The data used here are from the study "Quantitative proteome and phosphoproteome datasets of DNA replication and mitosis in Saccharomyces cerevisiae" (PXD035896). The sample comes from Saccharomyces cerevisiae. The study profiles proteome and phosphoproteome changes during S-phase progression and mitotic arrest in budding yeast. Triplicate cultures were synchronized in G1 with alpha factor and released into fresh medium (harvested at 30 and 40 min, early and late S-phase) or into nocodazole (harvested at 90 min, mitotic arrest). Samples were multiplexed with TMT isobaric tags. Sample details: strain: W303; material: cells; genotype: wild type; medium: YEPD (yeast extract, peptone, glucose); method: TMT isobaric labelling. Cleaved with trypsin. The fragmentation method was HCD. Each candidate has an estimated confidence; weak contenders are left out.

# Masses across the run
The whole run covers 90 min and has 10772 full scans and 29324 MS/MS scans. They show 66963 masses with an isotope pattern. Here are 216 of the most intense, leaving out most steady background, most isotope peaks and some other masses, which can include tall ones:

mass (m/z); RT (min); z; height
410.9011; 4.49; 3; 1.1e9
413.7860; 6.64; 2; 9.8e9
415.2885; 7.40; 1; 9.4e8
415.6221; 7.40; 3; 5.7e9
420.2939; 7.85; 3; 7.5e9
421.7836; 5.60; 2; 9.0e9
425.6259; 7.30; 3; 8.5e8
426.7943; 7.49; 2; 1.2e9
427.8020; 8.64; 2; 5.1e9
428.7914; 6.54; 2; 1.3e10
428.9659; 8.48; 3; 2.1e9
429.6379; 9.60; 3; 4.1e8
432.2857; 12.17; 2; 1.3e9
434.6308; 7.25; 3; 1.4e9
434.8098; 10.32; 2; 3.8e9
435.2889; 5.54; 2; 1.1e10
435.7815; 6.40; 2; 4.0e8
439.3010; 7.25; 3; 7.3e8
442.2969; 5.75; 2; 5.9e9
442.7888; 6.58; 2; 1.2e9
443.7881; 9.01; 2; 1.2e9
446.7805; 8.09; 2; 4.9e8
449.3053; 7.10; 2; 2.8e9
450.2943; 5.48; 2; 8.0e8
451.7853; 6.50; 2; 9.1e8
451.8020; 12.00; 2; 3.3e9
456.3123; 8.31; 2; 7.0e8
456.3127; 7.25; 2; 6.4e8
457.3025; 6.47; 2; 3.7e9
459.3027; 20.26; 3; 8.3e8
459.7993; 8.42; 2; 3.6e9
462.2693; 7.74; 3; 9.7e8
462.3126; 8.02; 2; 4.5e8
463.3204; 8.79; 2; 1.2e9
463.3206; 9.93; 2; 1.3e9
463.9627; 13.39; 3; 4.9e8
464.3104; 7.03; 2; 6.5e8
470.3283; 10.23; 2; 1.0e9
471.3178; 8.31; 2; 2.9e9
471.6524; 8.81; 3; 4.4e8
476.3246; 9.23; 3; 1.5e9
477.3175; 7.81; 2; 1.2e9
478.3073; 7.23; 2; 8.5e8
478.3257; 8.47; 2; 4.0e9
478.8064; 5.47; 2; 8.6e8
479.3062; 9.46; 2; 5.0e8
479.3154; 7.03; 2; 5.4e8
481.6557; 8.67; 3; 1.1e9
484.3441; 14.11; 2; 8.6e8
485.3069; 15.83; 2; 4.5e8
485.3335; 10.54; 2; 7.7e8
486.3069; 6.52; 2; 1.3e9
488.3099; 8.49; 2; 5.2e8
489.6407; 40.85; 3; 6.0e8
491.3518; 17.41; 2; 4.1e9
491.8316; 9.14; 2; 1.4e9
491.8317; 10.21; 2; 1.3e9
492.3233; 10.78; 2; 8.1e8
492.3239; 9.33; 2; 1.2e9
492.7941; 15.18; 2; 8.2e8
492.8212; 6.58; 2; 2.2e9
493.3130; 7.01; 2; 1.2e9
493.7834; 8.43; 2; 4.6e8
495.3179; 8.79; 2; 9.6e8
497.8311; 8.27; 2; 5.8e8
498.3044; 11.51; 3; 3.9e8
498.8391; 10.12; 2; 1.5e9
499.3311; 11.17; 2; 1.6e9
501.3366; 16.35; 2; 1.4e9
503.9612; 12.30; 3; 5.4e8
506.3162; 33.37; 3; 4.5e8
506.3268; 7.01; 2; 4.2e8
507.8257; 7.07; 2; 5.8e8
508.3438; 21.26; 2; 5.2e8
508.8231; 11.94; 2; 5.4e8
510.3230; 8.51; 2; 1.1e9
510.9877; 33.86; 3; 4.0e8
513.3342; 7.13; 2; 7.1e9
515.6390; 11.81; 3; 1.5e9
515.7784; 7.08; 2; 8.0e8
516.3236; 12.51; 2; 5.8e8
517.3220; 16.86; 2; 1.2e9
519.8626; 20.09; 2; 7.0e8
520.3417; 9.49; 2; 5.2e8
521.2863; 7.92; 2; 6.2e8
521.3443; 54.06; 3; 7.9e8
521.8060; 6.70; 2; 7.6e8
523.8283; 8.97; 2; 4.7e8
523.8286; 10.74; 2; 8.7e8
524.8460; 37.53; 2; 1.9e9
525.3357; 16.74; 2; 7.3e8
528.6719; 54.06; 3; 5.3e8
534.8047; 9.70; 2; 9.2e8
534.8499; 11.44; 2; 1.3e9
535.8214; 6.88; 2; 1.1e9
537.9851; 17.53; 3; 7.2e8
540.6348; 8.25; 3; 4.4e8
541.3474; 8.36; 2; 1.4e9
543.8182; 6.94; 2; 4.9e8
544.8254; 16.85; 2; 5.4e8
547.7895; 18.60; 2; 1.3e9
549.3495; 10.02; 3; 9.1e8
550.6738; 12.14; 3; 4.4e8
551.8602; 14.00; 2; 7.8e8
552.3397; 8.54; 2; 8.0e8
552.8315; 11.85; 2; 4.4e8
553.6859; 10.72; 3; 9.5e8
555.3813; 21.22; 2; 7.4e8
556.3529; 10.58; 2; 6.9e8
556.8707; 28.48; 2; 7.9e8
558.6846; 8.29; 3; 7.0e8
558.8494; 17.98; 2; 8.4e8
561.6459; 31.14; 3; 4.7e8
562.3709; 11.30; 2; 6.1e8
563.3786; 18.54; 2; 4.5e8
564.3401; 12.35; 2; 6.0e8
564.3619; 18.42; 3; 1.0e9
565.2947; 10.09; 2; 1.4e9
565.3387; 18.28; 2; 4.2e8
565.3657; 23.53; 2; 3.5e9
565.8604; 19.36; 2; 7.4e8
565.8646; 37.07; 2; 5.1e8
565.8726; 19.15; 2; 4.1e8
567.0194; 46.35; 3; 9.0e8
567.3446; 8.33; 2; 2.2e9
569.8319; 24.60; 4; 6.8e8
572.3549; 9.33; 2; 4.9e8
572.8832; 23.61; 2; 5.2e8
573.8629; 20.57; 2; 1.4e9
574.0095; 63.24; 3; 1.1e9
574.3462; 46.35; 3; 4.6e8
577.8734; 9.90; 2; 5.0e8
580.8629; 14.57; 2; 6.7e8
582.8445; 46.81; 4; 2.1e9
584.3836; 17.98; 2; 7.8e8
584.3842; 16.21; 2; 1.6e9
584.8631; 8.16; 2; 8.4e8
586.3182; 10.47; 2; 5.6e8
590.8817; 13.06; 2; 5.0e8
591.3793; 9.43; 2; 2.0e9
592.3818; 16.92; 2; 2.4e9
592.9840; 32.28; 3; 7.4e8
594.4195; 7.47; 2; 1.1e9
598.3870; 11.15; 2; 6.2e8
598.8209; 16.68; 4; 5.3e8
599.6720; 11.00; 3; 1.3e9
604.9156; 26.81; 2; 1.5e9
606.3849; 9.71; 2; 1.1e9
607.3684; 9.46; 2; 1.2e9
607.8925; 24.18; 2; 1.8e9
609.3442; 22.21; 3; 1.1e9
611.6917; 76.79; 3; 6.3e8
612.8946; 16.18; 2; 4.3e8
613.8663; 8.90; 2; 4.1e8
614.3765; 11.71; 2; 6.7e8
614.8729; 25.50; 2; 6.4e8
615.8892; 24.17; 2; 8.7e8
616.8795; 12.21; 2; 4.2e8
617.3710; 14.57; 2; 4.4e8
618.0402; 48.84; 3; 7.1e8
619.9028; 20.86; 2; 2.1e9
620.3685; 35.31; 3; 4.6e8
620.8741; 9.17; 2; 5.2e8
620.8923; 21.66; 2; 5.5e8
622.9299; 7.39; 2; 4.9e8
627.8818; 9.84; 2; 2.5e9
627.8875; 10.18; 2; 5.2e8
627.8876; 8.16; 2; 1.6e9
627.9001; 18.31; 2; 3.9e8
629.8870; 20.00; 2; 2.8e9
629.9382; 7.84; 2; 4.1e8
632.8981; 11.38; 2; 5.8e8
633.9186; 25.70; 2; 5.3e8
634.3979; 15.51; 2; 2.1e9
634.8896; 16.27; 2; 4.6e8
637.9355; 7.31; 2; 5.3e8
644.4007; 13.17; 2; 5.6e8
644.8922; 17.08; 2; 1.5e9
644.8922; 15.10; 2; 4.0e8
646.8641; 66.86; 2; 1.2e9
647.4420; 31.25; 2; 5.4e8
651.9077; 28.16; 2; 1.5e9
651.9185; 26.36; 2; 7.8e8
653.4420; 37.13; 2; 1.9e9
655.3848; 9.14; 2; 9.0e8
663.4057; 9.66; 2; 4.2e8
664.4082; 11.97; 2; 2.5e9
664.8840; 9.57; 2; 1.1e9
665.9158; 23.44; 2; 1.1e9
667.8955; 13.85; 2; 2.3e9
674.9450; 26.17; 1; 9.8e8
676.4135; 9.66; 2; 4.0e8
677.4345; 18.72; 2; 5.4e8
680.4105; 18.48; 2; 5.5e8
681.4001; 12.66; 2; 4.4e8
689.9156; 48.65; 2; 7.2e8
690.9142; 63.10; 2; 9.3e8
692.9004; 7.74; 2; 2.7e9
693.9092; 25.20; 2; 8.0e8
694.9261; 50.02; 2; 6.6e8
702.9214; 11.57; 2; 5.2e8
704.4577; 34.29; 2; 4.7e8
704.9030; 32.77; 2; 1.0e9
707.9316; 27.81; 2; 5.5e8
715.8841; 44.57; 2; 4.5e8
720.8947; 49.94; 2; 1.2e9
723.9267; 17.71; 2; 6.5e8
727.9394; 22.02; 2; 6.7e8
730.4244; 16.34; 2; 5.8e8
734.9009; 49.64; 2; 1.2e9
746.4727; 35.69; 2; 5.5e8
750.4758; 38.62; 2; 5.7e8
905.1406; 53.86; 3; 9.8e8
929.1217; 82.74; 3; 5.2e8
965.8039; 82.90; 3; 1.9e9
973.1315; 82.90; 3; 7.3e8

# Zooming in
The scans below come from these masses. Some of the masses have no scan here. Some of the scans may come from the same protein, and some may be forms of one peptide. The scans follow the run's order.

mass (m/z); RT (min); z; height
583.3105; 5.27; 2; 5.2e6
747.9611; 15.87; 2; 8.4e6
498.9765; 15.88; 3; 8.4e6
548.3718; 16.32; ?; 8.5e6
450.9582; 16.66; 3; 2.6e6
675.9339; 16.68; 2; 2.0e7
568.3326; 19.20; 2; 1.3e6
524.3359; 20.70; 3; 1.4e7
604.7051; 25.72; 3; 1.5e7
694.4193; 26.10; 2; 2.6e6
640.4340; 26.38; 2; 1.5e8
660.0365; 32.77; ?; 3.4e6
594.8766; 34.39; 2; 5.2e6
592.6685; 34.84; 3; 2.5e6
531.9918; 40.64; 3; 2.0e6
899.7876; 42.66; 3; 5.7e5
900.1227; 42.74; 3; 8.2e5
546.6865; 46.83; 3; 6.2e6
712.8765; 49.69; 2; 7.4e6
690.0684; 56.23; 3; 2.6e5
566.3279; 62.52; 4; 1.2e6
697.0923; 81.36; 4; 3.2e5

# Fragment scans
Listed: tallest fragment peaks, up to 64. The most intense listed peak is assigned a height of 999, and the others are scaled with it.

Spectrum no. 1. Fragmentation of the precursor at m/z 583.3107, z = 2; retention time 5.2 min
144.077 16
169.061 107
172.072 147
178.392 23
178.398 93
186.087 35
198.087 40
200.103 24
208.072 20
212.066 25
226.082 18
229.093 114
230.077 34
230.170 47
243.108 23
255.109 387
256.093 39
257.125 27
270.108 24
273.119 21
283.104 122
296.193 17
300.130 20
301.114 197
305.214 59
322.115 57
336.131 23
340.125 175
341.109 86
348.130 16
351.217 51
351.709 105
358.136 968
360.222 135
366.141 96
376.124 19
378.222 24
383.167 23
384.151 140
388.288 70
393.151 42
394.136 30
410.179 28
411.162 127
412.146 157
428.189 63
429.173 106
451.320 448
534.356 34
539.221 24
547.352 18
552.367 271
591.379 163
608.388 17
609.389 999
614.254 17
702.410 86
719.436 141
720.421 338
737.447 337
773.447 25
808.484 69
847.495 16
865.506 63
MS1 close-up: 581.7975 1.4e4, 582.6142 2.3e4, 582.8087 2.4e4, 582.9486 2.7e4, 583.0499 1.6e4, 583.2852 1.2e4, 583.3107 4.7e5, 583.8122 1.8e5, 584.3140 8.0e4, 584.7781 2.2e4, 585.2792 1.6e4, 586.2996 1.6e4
Best match: (ac)-SGNGAQGTK(tmtpro), 99%
Peak assignments:
ion	m/z
y1 +K(tmtpro)	451.32
y2 +T	552.37
y3 +G	609.39
y4 +Q	737.45
y5 +A	808.48
y6 +G	865.51
b3 +(ac)-SGN	301.11
b4 +G	358.14
b5 +A	429.17
b7 +QG	614.25
y2-H2O	534.36
y3-H2O	591.38
y4-H2O	719.44
y4-NH3	720.42
y4-H2O 2+	360.22
y6-H2O	847.50
b2-H2O	169.06
b3-H2O	283.10
b4-H2O	340.13
b4-NH3	341.11
b5-H2O	411.16
b5-NH3	412.15
b6-H2O	539.22
a3	273.12
int. GN-CO	144.08
int. GN	172.07
int. QG	186.09
int. AQ	200.10
int. GNG	229.09
int. NGA	243.11
int. GAQ	257.13
int. GNGA	300.13
whole tag	305.21

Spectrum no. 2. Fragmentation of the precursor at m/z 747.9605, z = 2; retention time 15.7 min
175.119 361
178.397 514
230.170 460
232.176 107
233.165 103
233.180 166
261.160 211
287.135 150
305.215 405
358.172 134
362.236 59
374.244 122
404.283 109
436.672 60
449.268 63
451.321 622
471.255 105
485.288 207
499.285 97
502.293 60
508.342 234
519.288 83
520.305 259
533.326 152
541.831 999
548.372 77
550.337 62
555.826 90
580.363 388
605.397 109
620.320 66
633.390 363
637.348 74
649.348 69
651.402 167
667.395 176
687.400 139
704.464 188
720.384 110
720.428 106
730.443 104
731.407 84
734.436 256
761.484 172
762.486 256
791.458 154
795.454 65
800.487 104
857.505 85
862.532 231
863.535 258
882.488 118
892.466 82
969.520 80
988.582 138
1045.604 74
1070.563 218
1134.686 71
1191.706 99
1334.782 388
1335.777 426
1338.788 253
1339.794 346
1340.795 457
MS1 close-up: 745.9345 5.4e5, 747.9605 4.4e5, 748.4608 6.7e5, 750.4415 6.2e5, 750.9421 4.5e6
Best match: (tmtpro)-GSAITGPVGK(tmtpro), 99%
Peak assignments:
ion	m/z
y1 +K(tmtpro)	451.32
y2 +G	508.34
y4 +PV	704.46
y5 +G	761.48
y6 +T	862.53
b1 +(tmtpro)-G	362.24
b2 +S	449.27
b3 +A	520.31
b4 +I	633.39
b5 +T	734.44
b6 +G	791.46
b3-H2O	502.29
a4	605.40
whole tag	305.22

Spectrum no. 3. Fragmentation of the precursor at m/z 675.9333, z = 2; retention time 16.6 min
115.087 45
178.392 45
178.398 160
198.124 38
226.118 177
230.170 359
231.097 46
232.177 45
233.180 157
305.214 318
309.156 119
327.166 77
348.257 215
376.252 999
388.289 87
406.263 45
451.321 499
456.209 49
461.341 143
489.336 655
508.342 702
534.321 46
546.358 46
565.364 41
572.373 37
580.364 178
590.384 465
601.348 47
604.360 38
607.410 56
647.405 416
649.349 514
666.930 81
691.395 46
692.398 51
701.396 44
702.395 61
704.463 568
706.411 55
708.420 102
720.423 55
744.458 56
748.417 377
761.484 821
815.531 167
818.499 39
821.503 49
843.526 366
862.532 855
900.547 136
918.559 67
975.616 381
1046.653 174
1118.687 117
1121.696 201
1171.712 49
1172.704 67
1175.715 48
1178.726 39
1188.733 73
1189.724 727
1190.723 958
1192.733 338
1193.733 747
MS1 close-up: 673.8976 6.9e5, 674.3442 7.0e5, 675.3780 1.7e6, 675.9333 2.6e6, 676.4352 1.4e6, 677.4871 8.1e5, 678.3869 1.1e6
Against scan 2, the neutral mass is about 144.05 Da lighter. Shared peaks include scan 2's y1, y2, y4, y5 and y6. Shifted by that mass: scan 2's b3 to 376.25 (b1 here), b4 to 489.34 (b2 here), b5 to 590.38 (b3 here), b6 to 647.41 (b4 here).
Best match: (tmtpro)-AITGPVGK(tmtpro), 99%
Peak assignments:
ion	m/z
y1 +K(tmtpro)	451.32
y2 +G	508.34
y3 +V	607.41
y4 +P	704.46
y5 +G	761.48
y6 +T	862.53
y7 +I	975.62
b1 +(tmtpro)-A	376.25
b2 +I	489.34
b3 +T	590.38
b4 +G	647.41
b5 +P	744.46
b6 +V	843.53
b7 +G	900.55
b3-H2O	572.37
a1	348.26
a2	461.34
a6	815.53
precursor-H2O 2+	666.93
whole tag	305.21

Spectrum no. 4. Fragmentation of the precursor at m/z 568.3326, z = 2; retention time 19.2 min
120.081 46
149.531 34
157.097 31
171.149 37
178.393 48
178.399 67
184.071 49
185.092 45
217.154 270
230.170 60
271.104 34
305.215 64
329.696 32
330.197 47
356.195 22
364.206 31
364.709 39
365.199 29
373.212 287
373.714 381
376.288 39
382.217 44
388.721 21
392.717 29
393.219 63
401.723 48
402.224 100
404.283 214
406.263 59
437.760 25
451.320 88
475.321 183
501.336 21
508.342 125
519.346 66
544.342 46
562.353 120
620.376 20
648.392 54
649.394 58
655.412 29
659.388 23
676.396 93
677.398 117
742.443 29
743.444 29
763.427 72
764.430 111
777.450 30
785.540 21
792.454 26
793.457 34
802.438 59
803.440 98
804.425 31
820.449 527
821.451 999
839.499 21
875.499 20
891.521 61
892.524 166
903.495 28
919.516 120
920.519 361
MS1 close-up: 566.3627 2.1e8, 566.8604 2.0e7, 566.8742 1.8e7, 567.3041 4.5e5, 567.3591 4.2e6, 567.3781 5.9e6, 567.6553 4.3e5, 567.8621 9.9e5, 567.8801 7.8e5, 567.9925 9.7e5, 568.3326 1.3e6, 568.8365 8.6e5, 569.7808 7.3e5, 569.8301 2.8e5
Best match: (tmtpro)-VASNSGVVV, 80%; else something else, 20%
Peak assignments:
ion	m/z
y2 +VV	217.15
b1 +(tmtpro)-V	404.28
b2 +A	475.32
b3 +S	562.35
b4 +N	676.40
b5 +S	763.43
b6 +G	820.45
b7 +V	919.52
b3-H2O	544.34
b6-H2O	802.44
a1	376.29
a6	792.45
a7	891.52
whole tag	305.22
Another precursor seems to contribute: (tmtpro)-TIEQSPSFGK(tmtpro) (3+, m/z 568.00): y1 451.32, y2 508.34, b2 519.35, b3 648.39, y3 655.41, y4 742.44, y5 839.50

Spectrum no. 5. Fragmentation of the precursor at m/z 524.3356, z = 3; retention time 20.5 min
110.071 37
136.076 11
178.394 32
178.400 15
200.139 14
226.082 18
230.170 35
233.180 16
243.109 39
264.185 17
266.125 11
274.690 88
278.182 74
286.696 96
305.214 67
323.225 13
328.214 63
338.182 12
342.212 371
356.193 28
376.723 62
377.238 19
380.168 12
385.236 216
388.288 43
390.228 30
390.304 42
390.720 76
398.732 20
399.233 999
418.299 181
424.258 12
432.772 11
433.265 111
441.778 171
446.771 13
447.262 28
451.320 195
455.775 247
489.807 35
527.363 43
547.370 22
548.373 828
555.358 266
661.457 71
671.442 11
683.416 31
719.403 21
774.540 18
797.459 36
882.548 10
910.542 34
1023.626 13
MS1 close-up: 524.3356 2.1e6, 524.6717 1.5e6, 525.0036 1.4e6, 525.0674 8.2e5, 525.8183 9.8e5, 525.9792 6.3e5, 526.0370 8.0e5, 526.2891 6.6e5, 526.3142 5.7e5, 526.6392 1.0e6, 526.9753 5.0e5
Best match: (tmtpro)-IHQNLLPK(tmtpro), 99%
Peak assignments:
ion	m/z
y1 +K(tmtpro)	451.32
y2 +P	548.37
y2 2+	274.69
y3 +L	661.46
y4 +L	774.54
y7 3+ +HQN	385.24
b1 +(tmtpro)-I	418.30
b2 +H	555.36
b2 2+	278.18
b3 +Q	683.42
b3 2+	342.21
b4 +N	797.46
b4 2+	399.23
b5 +L	910.54
b5 2+	455.78
b6 +L	1023.63
b4-H2O 2+	390.23
b4-NH3 2+	390.72
b5-H2O 2+	446.77
b5-NH3 2+	447.26
a1	390.30
a2	527.36
a5	882.55
int. QN	243.11
int. HQ	266.13
int. QNL	356.19
int. HQN	380.17
imm. H	110.07
whole tag	305.21

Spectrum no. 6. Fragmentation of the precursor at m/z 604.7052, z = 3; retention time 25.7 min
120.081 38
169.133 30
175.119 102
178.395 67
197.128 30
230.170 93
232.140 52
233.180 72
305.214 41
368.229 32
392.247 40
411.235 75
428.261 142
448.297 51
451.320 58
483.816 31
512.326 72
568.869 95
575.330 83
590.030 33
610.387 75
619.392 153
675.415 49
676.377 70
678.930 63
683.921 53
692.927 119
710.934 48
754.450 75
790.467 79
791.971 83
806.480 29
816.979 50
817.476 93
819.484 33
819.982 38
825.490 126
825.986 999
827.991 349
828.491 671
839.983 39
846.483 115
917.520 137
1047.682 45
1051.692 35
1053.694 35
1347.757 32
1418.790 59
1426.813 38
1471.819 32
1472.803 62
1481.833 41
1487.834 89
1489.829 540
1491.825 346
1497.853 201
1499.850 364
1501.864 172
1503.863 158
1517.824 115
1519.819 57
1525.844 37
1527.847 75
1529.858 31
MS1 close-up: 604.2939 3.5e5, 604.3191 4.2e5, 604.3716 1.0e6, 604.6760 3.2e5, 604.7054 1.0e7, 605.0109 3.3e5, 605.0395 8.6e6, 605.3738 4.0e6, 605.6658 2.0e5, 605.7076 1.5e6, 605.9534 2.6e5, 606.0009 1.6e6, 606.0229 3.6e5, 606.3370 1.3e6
Best match: (tmtpro)-SAK(tmtpro)AGLTFPVGR, 99%
Peak assignments:
ion	m/z
y1 +R	175.12
y2 +G	232.14
y4 +PV	428.26
y5 +F	575.33
y6 +T	676.38
y8 +GL	846.48
y9 +A	917.52
y10 2+ +K(tmtpro)	675.42
y11 2+ +A	710.93
b1 +(tmtpro)-S	392.25
b3 2+ +AK(tmtpro)	448.30
b4 2+ +A	483.82
b5 2+ +G	512.33
b6 2+ +L	568.87
b7 2+ +T	619.39
b8 2+ +F	692.93
y4-NH3	411.24
b7-H2O 2+	610.39
b8-H2O 2+	683.92
imm. F	120.08
whole tag	305.21

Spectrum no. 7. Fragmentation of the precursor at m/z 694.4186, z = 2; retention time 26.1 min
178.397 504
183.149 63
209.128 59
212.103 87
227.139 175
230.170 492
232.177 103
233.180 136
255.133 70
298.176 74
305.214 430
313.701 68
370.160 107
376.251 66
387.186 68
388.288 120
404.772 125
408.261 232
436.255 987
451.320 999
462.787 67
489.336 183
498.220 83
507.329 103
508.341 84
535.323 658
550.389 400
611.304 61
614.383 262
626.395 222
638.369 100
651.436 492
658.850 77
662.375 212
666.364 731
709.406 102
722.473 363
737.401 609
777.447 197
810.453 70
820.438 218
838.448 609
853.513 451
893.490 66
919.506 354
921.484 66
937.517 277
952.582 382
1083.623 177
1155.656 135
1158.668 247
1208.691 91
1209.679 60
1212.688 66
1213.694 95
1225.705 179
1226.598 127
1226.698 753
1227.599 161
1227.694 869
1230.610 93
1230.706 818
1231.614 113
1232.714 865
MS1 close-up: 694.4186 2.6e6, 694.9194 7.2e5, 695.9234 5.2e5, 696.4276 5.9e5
Best match: (tmtpro)-MVMATVK(tmtpro), 99%
Peak assignments:
ion	m/z
y1 +K(tmtpro)	451.32
y2 +V	550.39
y3 +T	651.44
y4 +A	722.47
y5 +M	853.51
y6 +V	952.58
b1 +(tmtpro)-M	436.26
b2 +V	535.32
b3 +M	666.36
b4 +A	737.40
b5 +T	838.45
b6 +V	937.52
b5-H2O	820.44
b6-H2O	919.51
a1	408.26
a2	507.33
a3	638.37
a4	709.41
a5	810.45
whole tag	305.21

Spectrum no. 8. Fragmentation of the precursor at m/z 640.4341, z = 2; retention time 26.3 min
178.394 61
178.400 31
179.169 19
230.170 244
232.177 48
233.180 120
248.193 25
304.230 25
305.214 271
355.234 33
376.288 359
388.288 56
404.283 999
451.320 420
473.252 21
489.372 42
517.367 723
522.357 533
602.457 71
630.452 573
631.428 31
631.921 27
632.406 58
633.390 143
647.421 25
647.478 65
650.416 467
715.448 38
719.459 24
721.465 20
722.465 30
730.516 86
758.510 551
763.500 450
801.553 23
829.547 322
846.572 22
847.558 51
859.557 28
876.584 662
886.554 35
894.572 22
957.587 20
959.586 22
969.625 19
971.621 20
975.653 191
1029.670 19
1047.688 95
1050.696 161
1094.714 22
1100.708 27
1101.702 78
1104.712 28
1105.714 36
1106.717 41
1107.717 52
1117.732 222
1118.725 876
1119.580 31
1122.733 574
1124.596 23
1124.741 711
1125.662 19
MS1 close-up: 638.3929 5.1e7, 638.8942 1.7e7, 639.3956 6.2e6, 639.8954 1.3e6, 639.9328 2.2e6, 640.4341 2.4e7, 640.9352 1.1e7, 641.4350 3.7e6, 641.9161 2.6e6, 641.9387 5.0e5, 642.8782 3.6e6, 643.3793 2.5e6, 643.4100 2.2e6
Best match: (tmtpro)-VILGAAK(tmtpro), 65%; else something else, 35%
Peak assignments:
ion	m/z
y1 +K(tmtpro)	451.32
y2 +A	522.36
y4 +GA	650.42
y5 +L	763.50
y6 +I	876.58
b1 +(tmtpro)-V	404.28
b2 +I	517.37
b3 +L	630.45
b5 +GA	758.51
b6 +A	829.55
y4-H2O	632.41
y4-NH3	633.39
y6-NH3	859.56
a1	376.29
a2	489.37
a3	602.46
a5	730.52
a6	801.55
precursor-H2O 2+	631.43
precursor-NH3 2+	631.92
int. ILGA	355.23
whole tag	305.21

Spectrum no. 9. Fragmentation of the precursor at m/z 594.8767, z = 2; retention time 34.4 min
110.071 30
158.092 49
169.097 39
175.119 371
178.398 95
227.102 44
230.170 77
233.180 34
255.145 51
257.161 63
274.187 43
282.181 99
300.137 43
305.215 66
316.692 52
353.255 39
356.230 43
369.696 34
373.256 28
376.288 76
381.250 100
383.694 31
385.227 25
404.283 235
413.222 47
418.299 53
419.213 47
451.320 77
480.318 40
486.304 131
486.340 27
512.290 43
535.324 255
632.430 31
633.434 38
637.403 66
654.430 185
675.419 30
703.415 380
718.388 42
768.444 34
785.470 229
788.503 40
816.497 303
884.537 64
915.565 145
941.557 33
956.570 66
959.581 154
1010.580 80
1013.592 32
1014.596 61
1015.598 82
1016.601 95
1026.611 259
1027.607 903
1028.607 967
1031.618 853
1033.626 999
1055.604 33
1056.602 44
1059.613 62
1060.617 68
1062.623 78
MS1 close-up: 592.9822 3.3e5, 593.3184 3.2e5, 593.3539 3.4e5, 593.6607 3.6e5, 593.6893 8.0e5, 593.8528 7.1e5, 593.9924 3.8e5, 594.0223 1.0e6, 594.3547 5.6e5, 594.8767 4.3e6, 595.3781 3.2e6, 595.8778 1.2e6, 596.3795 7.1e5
Best match: (tmtpro)-VMPAIVVR, 99%
Peak assignments:
ion	m/z
y1 +R	175.12
y2 +V	274.19
y3 +V	373.26
y4 +I	486.34
y6 +PA	654.43
y7 +M	785.47
b1 +(tmtpro)-V	404.28
b2 +M	535.32
b4 +PA	703.42
b5 +I	816.50
b6 +V	915.57
y1-NH3	158.09
y2-NH3	257.16
y3-NH3	356.23
y6-NH3	637.40
y7-NH3	768.44
a1	376.29
a4	675.42
a5	788.50
int. PAI	282.18
int. MPA	300.14
int. PAIV	381.25
int. MPAI	413.22
int. PAIVV	480.32
whole tag	305.22

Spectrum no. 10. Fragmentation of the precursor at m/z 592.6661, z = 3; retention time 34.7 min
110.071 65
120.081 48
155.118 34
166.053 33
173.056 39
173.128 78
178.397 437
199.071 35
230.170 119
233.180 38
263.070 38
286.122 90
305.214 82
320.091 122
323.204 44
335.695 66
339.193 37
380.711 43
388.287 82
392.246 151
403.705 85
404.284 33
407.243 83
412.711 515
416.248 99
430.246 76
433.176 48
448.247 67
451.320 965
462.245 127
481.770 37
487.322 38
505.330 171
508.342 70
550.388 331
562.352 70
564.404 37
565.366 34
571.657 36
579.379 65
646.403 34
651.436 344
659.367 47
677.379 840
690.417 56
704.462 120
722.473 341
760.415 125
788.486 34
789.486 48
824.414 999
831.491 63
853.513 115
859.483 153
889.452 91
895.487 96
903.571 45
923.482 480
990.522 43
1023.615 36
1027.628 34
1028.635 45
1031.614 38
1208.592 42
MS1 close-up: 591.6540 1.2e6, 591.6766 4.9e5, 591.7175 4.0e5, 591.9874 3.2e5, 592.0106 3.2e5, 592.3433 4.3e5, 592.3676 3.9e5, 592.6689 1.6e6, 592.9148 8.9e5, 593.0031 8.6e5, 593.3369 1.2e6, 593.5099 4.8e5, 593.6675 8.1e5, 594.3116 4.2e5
Against scan 7, the neutral mass is about 388.15 Da heavier. Shared peaks include that scan's y1, y2, y3, y4 and y5. Shifted by that mass: that scan's b1 to 824.41 (b5 here), b2 to 923.48 (b6 here).
Best match: (tmtpro)-SLGDM(ox)VMATVK(tmtpro), 99%
Peak assignments:
ion	m/z
y1 +K(tmtpro)	451.32
y2 +V	550.39
y3 +T	651.44
y4 +A	722.47
y5 +M	853.51
b1 +(tmtpro)-S	392.25
b2 +L	505.33
b3 +G	562.35
b4 +D	677.38
b5 +M(ox)	824.41
b6 +V	923.48
y4-H2O	704.46
b2-H2O	487.32
b4-H2O	659.37
b5-CH4SO	760.42
b6-CH4SO	859.48
b7-CH4SO	990.52
b9-H2O	1208.59
a6	895.49
int. GD	173.06
int. DM(ox)	263.07
int. GDM(ox)	320.09
int. LGDM(ox)	433.18
whole tag	305.21

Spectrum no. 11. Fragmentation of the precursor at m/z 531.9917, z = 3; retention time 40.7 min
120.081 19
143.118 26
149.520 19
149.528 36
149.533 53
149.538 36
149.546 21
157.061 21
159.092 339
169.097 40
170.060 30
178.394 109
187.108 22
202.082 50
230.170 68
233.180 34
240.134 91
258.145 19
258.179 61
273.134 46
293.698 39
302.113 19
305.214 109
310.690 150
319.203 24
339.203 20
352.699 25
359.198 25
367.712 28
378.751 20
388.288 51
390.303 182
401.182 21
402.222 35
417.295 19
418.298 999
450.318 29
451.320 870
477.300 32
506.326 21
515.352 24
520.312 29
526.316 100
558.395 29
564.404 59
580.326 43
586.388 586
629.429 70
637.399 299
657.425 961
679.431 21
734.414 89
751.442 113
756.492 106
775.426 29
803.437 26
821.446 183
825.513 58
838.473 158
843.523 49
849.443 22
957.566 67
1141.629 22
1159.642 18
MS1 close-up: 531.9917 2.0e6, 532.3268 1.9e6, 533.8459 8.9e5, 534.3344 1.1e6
Best match: (tmtpro)-IPAAVSNWK(tmtpro), 99%
Peak assignments:
ion	m/z
y1 +K(tmtpro)	451.32
y2 +W	637.40
y2 2+	319.20
y3 +N	751.44
y4 +S	838.47
b1 +(tmtpro)-I	418.30
b2 +P	515.35
b3 +A	586.39
b4 +A	657.43
b5 +V	756.49
b6 +S	843.52
b7 +N	957.57
y2-NH3 2+	310.69
y3-NH3	734.41
y3-NH3 2+	367.71
y4-NH3	821.45
y8-NH3	1159.64
y8-NH3 2+	580.33
b6-H2O	825.51
a1	390.30
a3	558.40
a4	629.43
precursor-NH3 3+	526.32
int. PA	169.10
int. VS	187.11
int. SN	202.08
int. PAA	240.13
int. AVS	258.15
int. PAAV	339.20
imm. W	159.09
whole tag	305.21

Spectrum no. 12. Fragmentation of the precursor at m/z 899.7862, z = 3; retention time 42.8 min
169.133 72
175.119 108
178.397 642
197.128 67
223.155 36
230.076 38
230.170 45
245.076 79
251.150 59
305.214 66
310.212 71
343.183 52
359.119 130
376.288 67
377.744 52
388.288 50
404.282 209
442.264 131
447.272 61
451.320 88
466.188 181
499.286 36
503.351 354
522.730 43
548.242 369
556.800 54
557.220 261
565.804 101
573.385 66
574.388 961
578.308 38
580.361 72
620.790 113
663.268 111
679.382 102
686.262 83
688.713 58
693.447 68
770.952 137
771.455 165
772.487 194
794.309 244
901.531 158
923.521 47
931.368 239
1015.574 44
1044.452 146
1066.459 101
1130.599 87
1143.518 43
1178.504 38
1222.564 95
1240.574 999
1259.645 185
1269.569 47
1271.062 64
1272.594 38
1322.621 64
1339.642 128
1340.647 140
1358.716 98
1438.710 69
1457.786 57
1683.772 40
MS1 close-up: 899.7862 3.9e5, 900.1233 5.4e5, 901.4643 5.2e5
Best match: (tmtpro)-VVAPTENDEVVPVLHMDGSNDR, 99%
Peak assignments:
ion	m/z
y1 +R	175.12
y5	548.24
y6 +D	663.27
y7 +M	794.31
y8 +H	931.37
y8 2+	466.19
y9 +L	1044.45
y9 2+	522.73
y10 +V	1143.52
y11 +P	1240.57
y11 2+	620.79
y12 +V	1339.64
y13 +V	1438.71
b1 +(tmtpro)-V	404.28
b2 +V	503.35
b3 +A	574.39
b5 +PT	772.49
b6 +E	901.53
b7 +N	1015.57
b8 +D	1130.60
b9 +E	1259.65
b10 +V	1358.72
b11 +V	1457.79
y11-H2O	1222.56
y12-NH3	1322.62
a1	376.29
int. VP-CO	169.13
int. VP	197.13
int. LH-CO	223.16
int. ND	230.08
int. DE	245.08
int. LH	251.15
int. PVL	310.21
int. END	359.12
int. PVLH	447.27
int. PTEND	557.22
int. PVLHM	578.31
int. PTENDE	686.26
whole tag	305.21
y12 M+1	1340.65

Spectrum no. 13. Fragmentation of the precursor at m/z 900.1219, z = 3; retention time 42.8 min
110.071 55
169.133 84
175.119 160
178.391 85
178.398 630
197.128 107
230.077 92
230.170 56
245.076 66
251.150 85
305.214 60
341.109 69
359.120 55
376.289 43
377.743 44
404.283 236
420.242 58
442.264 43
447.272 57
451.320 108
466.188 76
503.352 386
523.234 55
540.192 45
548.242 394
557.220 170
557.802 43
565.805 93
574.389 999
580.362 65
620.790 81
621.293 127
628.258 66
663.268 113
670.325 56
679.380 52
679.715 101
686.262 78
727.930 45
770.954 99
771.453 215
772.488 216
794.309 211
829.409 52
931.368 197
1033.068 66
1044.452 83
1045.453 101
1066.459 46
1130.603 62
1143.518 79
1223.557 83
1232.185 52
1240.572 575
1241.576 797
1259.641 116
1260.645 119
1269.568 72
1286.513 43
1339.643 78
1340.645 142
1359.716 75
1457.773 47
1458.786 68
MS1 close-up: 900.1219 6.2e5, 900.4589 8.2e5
Best match: (tmtpro)-VVAPTENDEVVPVLHMDGSNDR selected as M+1, 99%
Peak assignments:
ion	m/z
y1 +R	175.12
y5	548.24
y6 +D	663.27
y7 +M	794.31
y8 +H	931.37
y8 2+	466.19
y9 +L	1044.45
y10 +V	1143.52
y11 +P	1240.57
y11 2+	620.79
y12 +V	1339.64
y12 2+	670.33
b1 +(tmtpro)-V	404.28
b2 +V	503.35
b3 +A	574.39
b5 +PT	772.49
b8 +END	1130.60
b9 +E	1259.64
b11 +VV	1457.77
y11-NH3	1223.56
a1	376.29
int. VP-CO	169.13
int. VP	197.13
int. ND	230.08
int. DE	245.08
int. LH	251.15
int. END-H2O	341.11
int. END	359.12
int. PVLH	447.27
int. PTEND	557.22
int. PTENDE	686.26
imm. H	110.07
whole tag	305.21
y11 2+ M+1	621.29
y9 M+1	1045.45
y11 M+1	1241.58
b9 M+1	1260.65
y12 M+1	1340.65
b11 M+1	1458.79

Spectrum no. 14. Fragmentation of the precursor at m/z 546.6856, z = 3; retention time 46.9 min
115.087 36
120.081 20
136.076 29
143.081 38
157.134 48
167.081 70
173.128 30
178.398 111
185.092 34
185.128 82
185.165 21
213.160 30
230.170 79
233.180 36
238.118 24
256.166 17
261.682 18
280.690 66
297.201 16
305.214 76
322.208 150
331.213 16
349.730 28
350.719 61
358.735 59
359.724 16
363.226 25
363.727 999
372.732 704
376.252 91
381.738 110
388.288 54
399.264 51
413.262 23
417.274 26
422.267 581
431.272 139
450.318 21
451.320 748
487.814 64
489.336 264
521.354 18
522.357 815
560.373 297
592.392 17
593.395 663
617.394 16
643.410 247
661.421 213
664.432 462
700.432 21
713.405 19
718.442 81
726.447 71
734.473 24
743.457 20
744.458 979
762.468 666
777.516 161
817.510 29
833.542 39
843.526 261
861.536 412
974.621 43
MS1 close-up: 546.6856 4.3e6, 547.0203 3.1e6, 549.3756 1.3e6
Best match: (tmtpro)-ALATTVLAAAK(tmtpro), 99%
Peak assignments:
ion	m/z
y1 +K(tmtpro)	451.32
y2 +A	522.36
y2 2+	261.68
y3 +A	593.40
y3 2+	297.20
y4 +A	664.43
y5 +L	777.52
b1 +(tmtpro)-A	376.25
b2 +L	489.34
b3 +A	560.37
b4 +T	661.42
b5 +T	762.47
b6 +V	861.54
b7 +L	974.62
b4-H2O	643.41
b5-H2O	744.46
b6-H2O	843.53
a5	734.47
a6	833.54
int. AA-CO	115.09
int. AA	143.08
int. LA-CO	157.13
int. LA	185.13
int. VL-CO	185.17
int. VL	213.16
int. LAA	256.17
whole tag	305.21

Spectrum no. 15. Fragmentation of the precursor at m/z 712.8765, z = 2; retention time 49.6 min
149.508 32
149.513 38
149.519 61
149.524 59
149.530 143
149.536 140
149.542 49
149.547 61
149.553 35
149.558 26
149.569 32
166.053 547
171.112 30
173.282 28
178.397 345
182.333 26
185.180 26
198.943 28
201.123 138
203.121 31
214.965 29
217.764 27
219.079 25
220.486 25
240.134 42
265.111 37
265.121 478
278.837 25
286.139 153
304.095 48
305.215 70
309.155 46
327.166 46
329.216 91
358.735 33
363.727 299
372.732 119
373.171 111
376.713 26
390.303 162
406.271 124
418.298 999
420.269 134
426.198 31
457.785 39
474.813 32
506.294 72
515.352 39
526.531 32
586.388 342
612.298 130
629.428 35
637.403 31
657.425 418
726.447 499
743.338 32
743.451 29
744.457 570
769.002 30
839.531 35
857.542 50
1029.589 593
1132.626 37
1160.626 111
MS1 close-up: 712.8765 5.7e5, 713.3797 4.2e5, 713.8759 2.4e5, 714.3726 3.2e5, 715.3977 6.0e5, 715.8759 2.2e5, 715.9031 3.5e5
Best match: (tmtpro)-LPAASLGDMVM(ox), 99%
Peak assignments:
ion	m/z
y1 +M(ox)	166.05
y2 +V	265.12
b1 +(tmtpro)-L	418.30
b2 +P	515.35
b3 +A	586.39
b4 +A	657.43
b5 +S	744.46
b6 +L	857.54
b8 +GD	1029.59
b9 +M	1160.63
y2-CH4SO	201.12
b5-H2O	726.45
b6-H2O	839.53
a1	390.30
a4	629.43
int. LG	171.11
int. PAA	240.13
int. LGD	286.14
int. GDM	304.10
int. PAAS	327.17
int. SLGD	373.17
whole tag	305.22

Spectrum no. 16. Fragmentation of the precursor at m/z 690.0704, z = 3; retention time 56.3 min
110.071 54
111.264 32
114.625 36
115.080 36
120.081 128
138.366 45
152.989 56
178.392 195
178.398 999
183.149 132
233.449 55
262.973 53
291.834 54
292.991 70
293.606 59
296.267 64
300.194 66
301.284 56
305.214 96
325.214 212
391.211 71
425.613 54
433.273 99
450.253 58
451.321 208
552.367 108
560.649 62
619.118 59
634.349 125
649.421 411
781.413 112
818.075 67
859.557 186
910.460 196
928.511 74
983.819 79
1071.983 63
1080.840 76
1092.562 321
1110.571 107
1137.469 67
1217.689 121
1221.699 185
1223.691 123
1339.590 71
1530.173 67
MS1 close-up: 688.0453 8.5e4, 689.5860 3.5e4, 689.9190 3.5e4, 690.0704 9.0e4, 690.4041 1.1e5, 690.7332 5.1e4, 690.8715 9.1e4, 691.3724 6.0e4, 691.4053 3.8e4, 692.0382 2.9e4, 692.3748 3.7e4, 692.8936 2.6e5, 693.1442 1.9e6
Best match: (tmtpro)-QSNFELSVPLPTK(tmtpro), 99%
Peak assignments:
ion	m/z
y1 +K(tmtpro)	451.32
y2 +T	552.37
y3 +P	649.42
y3 2+	325.21
y5 +PL	859.56
b1 +(tmtpro)-Q	433.27
b3 +SN	634.35
b4 +F	781.41
b5 +E	910.46
b7 +LS	1110.57
b7-H2O	1092.56
int. LSV	300.19
imm. F	120.08
whole tag	305.21

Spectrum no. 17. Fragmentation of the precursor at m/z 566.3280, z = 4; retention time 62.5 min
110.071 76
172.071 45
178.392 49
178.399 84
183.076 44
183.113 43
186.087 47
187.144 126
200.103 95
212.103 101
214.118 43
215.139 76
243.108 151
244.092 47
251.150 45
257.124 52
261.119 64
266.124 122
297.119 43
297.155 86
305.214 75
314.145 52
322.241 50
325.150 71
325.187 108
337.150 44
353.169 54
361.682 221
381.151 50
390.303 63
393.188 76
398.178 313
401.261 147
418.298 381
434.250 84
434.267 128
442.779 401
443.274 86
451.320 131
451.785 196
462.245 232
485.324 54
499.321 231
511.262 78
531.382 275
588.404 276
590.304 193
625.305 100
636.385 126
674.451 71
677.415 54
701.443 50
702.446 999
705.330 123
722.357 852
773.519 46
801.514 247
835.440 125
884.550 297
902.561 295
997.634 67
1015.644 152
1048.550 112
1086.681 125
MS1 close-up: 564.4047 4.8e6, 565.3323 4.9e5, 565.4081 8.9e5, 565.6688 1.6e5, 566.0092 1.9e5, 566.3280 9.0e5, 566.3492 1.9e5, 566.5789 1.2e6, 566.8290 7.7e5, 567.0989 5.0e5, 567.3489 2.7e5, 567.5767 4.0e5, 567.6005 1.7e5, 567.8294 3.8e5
Best match: (tmtpro)-LLGNVTIAQGGVLPNIHQN, 99%
Peak assignments:
ion	m/z
y2 +QN	261.12
y3 +H	398.18
y4 +I	511.26
y5 +N	625.31
y6 +P	722.36
y6 2+	361.68
y7 +L	835.44
y10 +GGV	1048.55
b1 +(tmtpro)-L	418.30
b2 +L	531.38
b3 +G	588.40
b4 +N	702.45
b5 +V	801.51
b6 +T	902.56
b7 +I	1015.64
b8 +A	1086.68
y2-H2O	243.11
y2-NH3	244.09
y3-NH3	381.15
y6-NH3	705.33
y6-NH3 2+	353.17
b6-H2O	884.55
b7-H2O	997.63
a1	390.30
a4	674.45
a5	773.52
int. GN	172.07
int. QG	186.09
int. TI-CO	187.14
int. AQ	200.10
int. PN	212.10
int. NV	214.12
int. TI	215.14
int. IH	251.15
int. AQG	257.12
int. HQ	266.12
int. AQGG	314.15
int. LPN	325.19
int. PNIH	462.25
int. PNIHQ	590.30
imm. H	110.07
whole tag	305.21

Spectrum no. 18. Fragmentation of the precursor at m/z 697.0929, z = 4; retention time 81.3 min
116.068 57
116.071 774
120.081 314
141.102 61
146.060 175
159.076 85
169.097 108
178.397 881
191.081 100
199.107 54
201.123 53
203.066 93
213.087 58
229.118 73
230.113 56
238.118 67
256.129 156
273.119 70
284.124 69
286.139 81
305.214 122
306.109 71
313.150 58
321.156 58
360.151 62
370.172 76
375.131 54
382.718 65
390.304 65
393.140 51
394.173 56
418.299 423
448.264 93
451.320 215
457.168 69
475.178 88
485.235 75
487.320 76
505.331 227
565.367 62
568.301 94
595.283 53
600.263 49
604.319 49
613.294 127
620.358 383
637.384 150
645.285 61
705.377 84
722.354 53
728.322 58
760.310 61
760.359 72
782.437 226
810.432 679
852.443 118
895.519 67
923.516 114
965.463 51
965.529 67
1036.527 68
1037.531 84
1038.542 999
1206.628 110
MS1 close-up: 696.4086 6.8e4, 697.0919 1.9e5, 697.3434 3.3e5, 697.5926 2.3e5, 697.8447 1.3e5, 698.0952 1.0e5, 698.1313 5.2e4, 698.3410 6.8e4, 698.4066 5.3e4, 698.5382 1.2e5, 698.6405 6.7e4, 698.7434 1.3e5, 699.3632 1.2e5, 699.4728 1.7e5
Best match: unknown

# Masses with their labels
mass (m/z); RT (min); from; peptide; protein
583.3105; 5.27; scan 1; (ac)-SGNGAQGTK(tmtpro); RPL23A
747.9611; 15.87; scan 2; (tmtpro)-GSAITGPVGK(tmtpro); RPL23A
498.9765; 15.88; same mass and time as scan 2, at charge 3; (tmtpro)-GSAITGPVGK(tmtpro); RPL23A
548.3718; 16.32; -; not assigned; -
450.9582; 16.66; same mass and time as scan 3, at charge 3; (tmtpro)-AITGPVGK(tmtpro); RPL23A
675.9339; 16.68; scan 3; (tmtpro)-AITGPVGK(tmtpro); RPL23A
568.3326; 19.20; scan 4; (tmtpro)-VASNSGVVV (uncertain); RPL23A, if the peptide is right
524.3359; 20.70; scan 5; (tmtpro)-IHQNLLPK(tmtpro); HTA1 (or a close relative)
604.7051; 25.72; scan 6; (tmtpro)-SAK(tmtpro)AGLTFPVGR; HTA1 (or a close relative)
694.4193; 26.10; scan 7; (tmtpro)-MVMATVK(tmtpro); RPL23A
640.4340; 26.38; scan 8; (tmtpro)-VILGAAK(tmtpro) (uncertain); a variant or close relative of PRP45, if the peptide is right
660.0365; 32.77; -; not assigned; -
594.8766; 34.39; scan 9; (tmtpro)-VMPAIVVR; RPL23A
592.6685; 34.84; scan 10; (tmtpro)-SLGDM(ox)VMATVK(tmtpro); RPL23A
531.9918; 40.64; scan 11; (tmtpro)-IPAAVSNWK(tmtpro); PRP45
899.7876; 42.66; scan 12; (tmtpro)-VVAPTENDEVVPVLHMDGSNDR; PRP45
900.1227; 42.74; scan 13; (tmtpro)-VVAPTENDEVVPVLHMDGSNDR selected as M+1; PRP45
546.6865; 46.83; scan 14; (tmtpro)-ALATTVLAAAK(tmtpro); YHB1
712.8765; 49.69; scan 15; (tmtpro)-LPAASLGDMVM(ox); RPL23A
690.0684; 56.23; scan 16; (tmtpro)-QSNFELSVPLPTK(tmtpro); PRP45
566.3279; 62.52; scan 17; (tmtpro)-LLGNVTIAQGGVLPNIHQN; HTA1 (or a close relative)
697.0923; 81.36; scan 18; not assigned; -

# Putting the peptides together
- Scans 1, 2, 3, 7, 9, 10 and 15: 7 peptides of Large ribosomal subunit protein uL14A (RPL23A, P0CX41). These scans cover residues 2-10, 49-63, 73-80 and 111-120 of its 137 residues. Scan 4 may belong here too.
- Scans 5, 6 and 17: 3 peptides of Histone H2A.1 (HTA1, P04911). These scans cover residues 20-31 and 98-120 of its 132 residues. Each could also come from a close relative.
- Scans 11, 12, 13 and 16: 3 peptides of Pre-mRNA-processing protein 45 (PRP45, P28004). These scans cover residues 48-60, 134-155 and 165-173 of its 379 residues. Scan 8 may belong here too.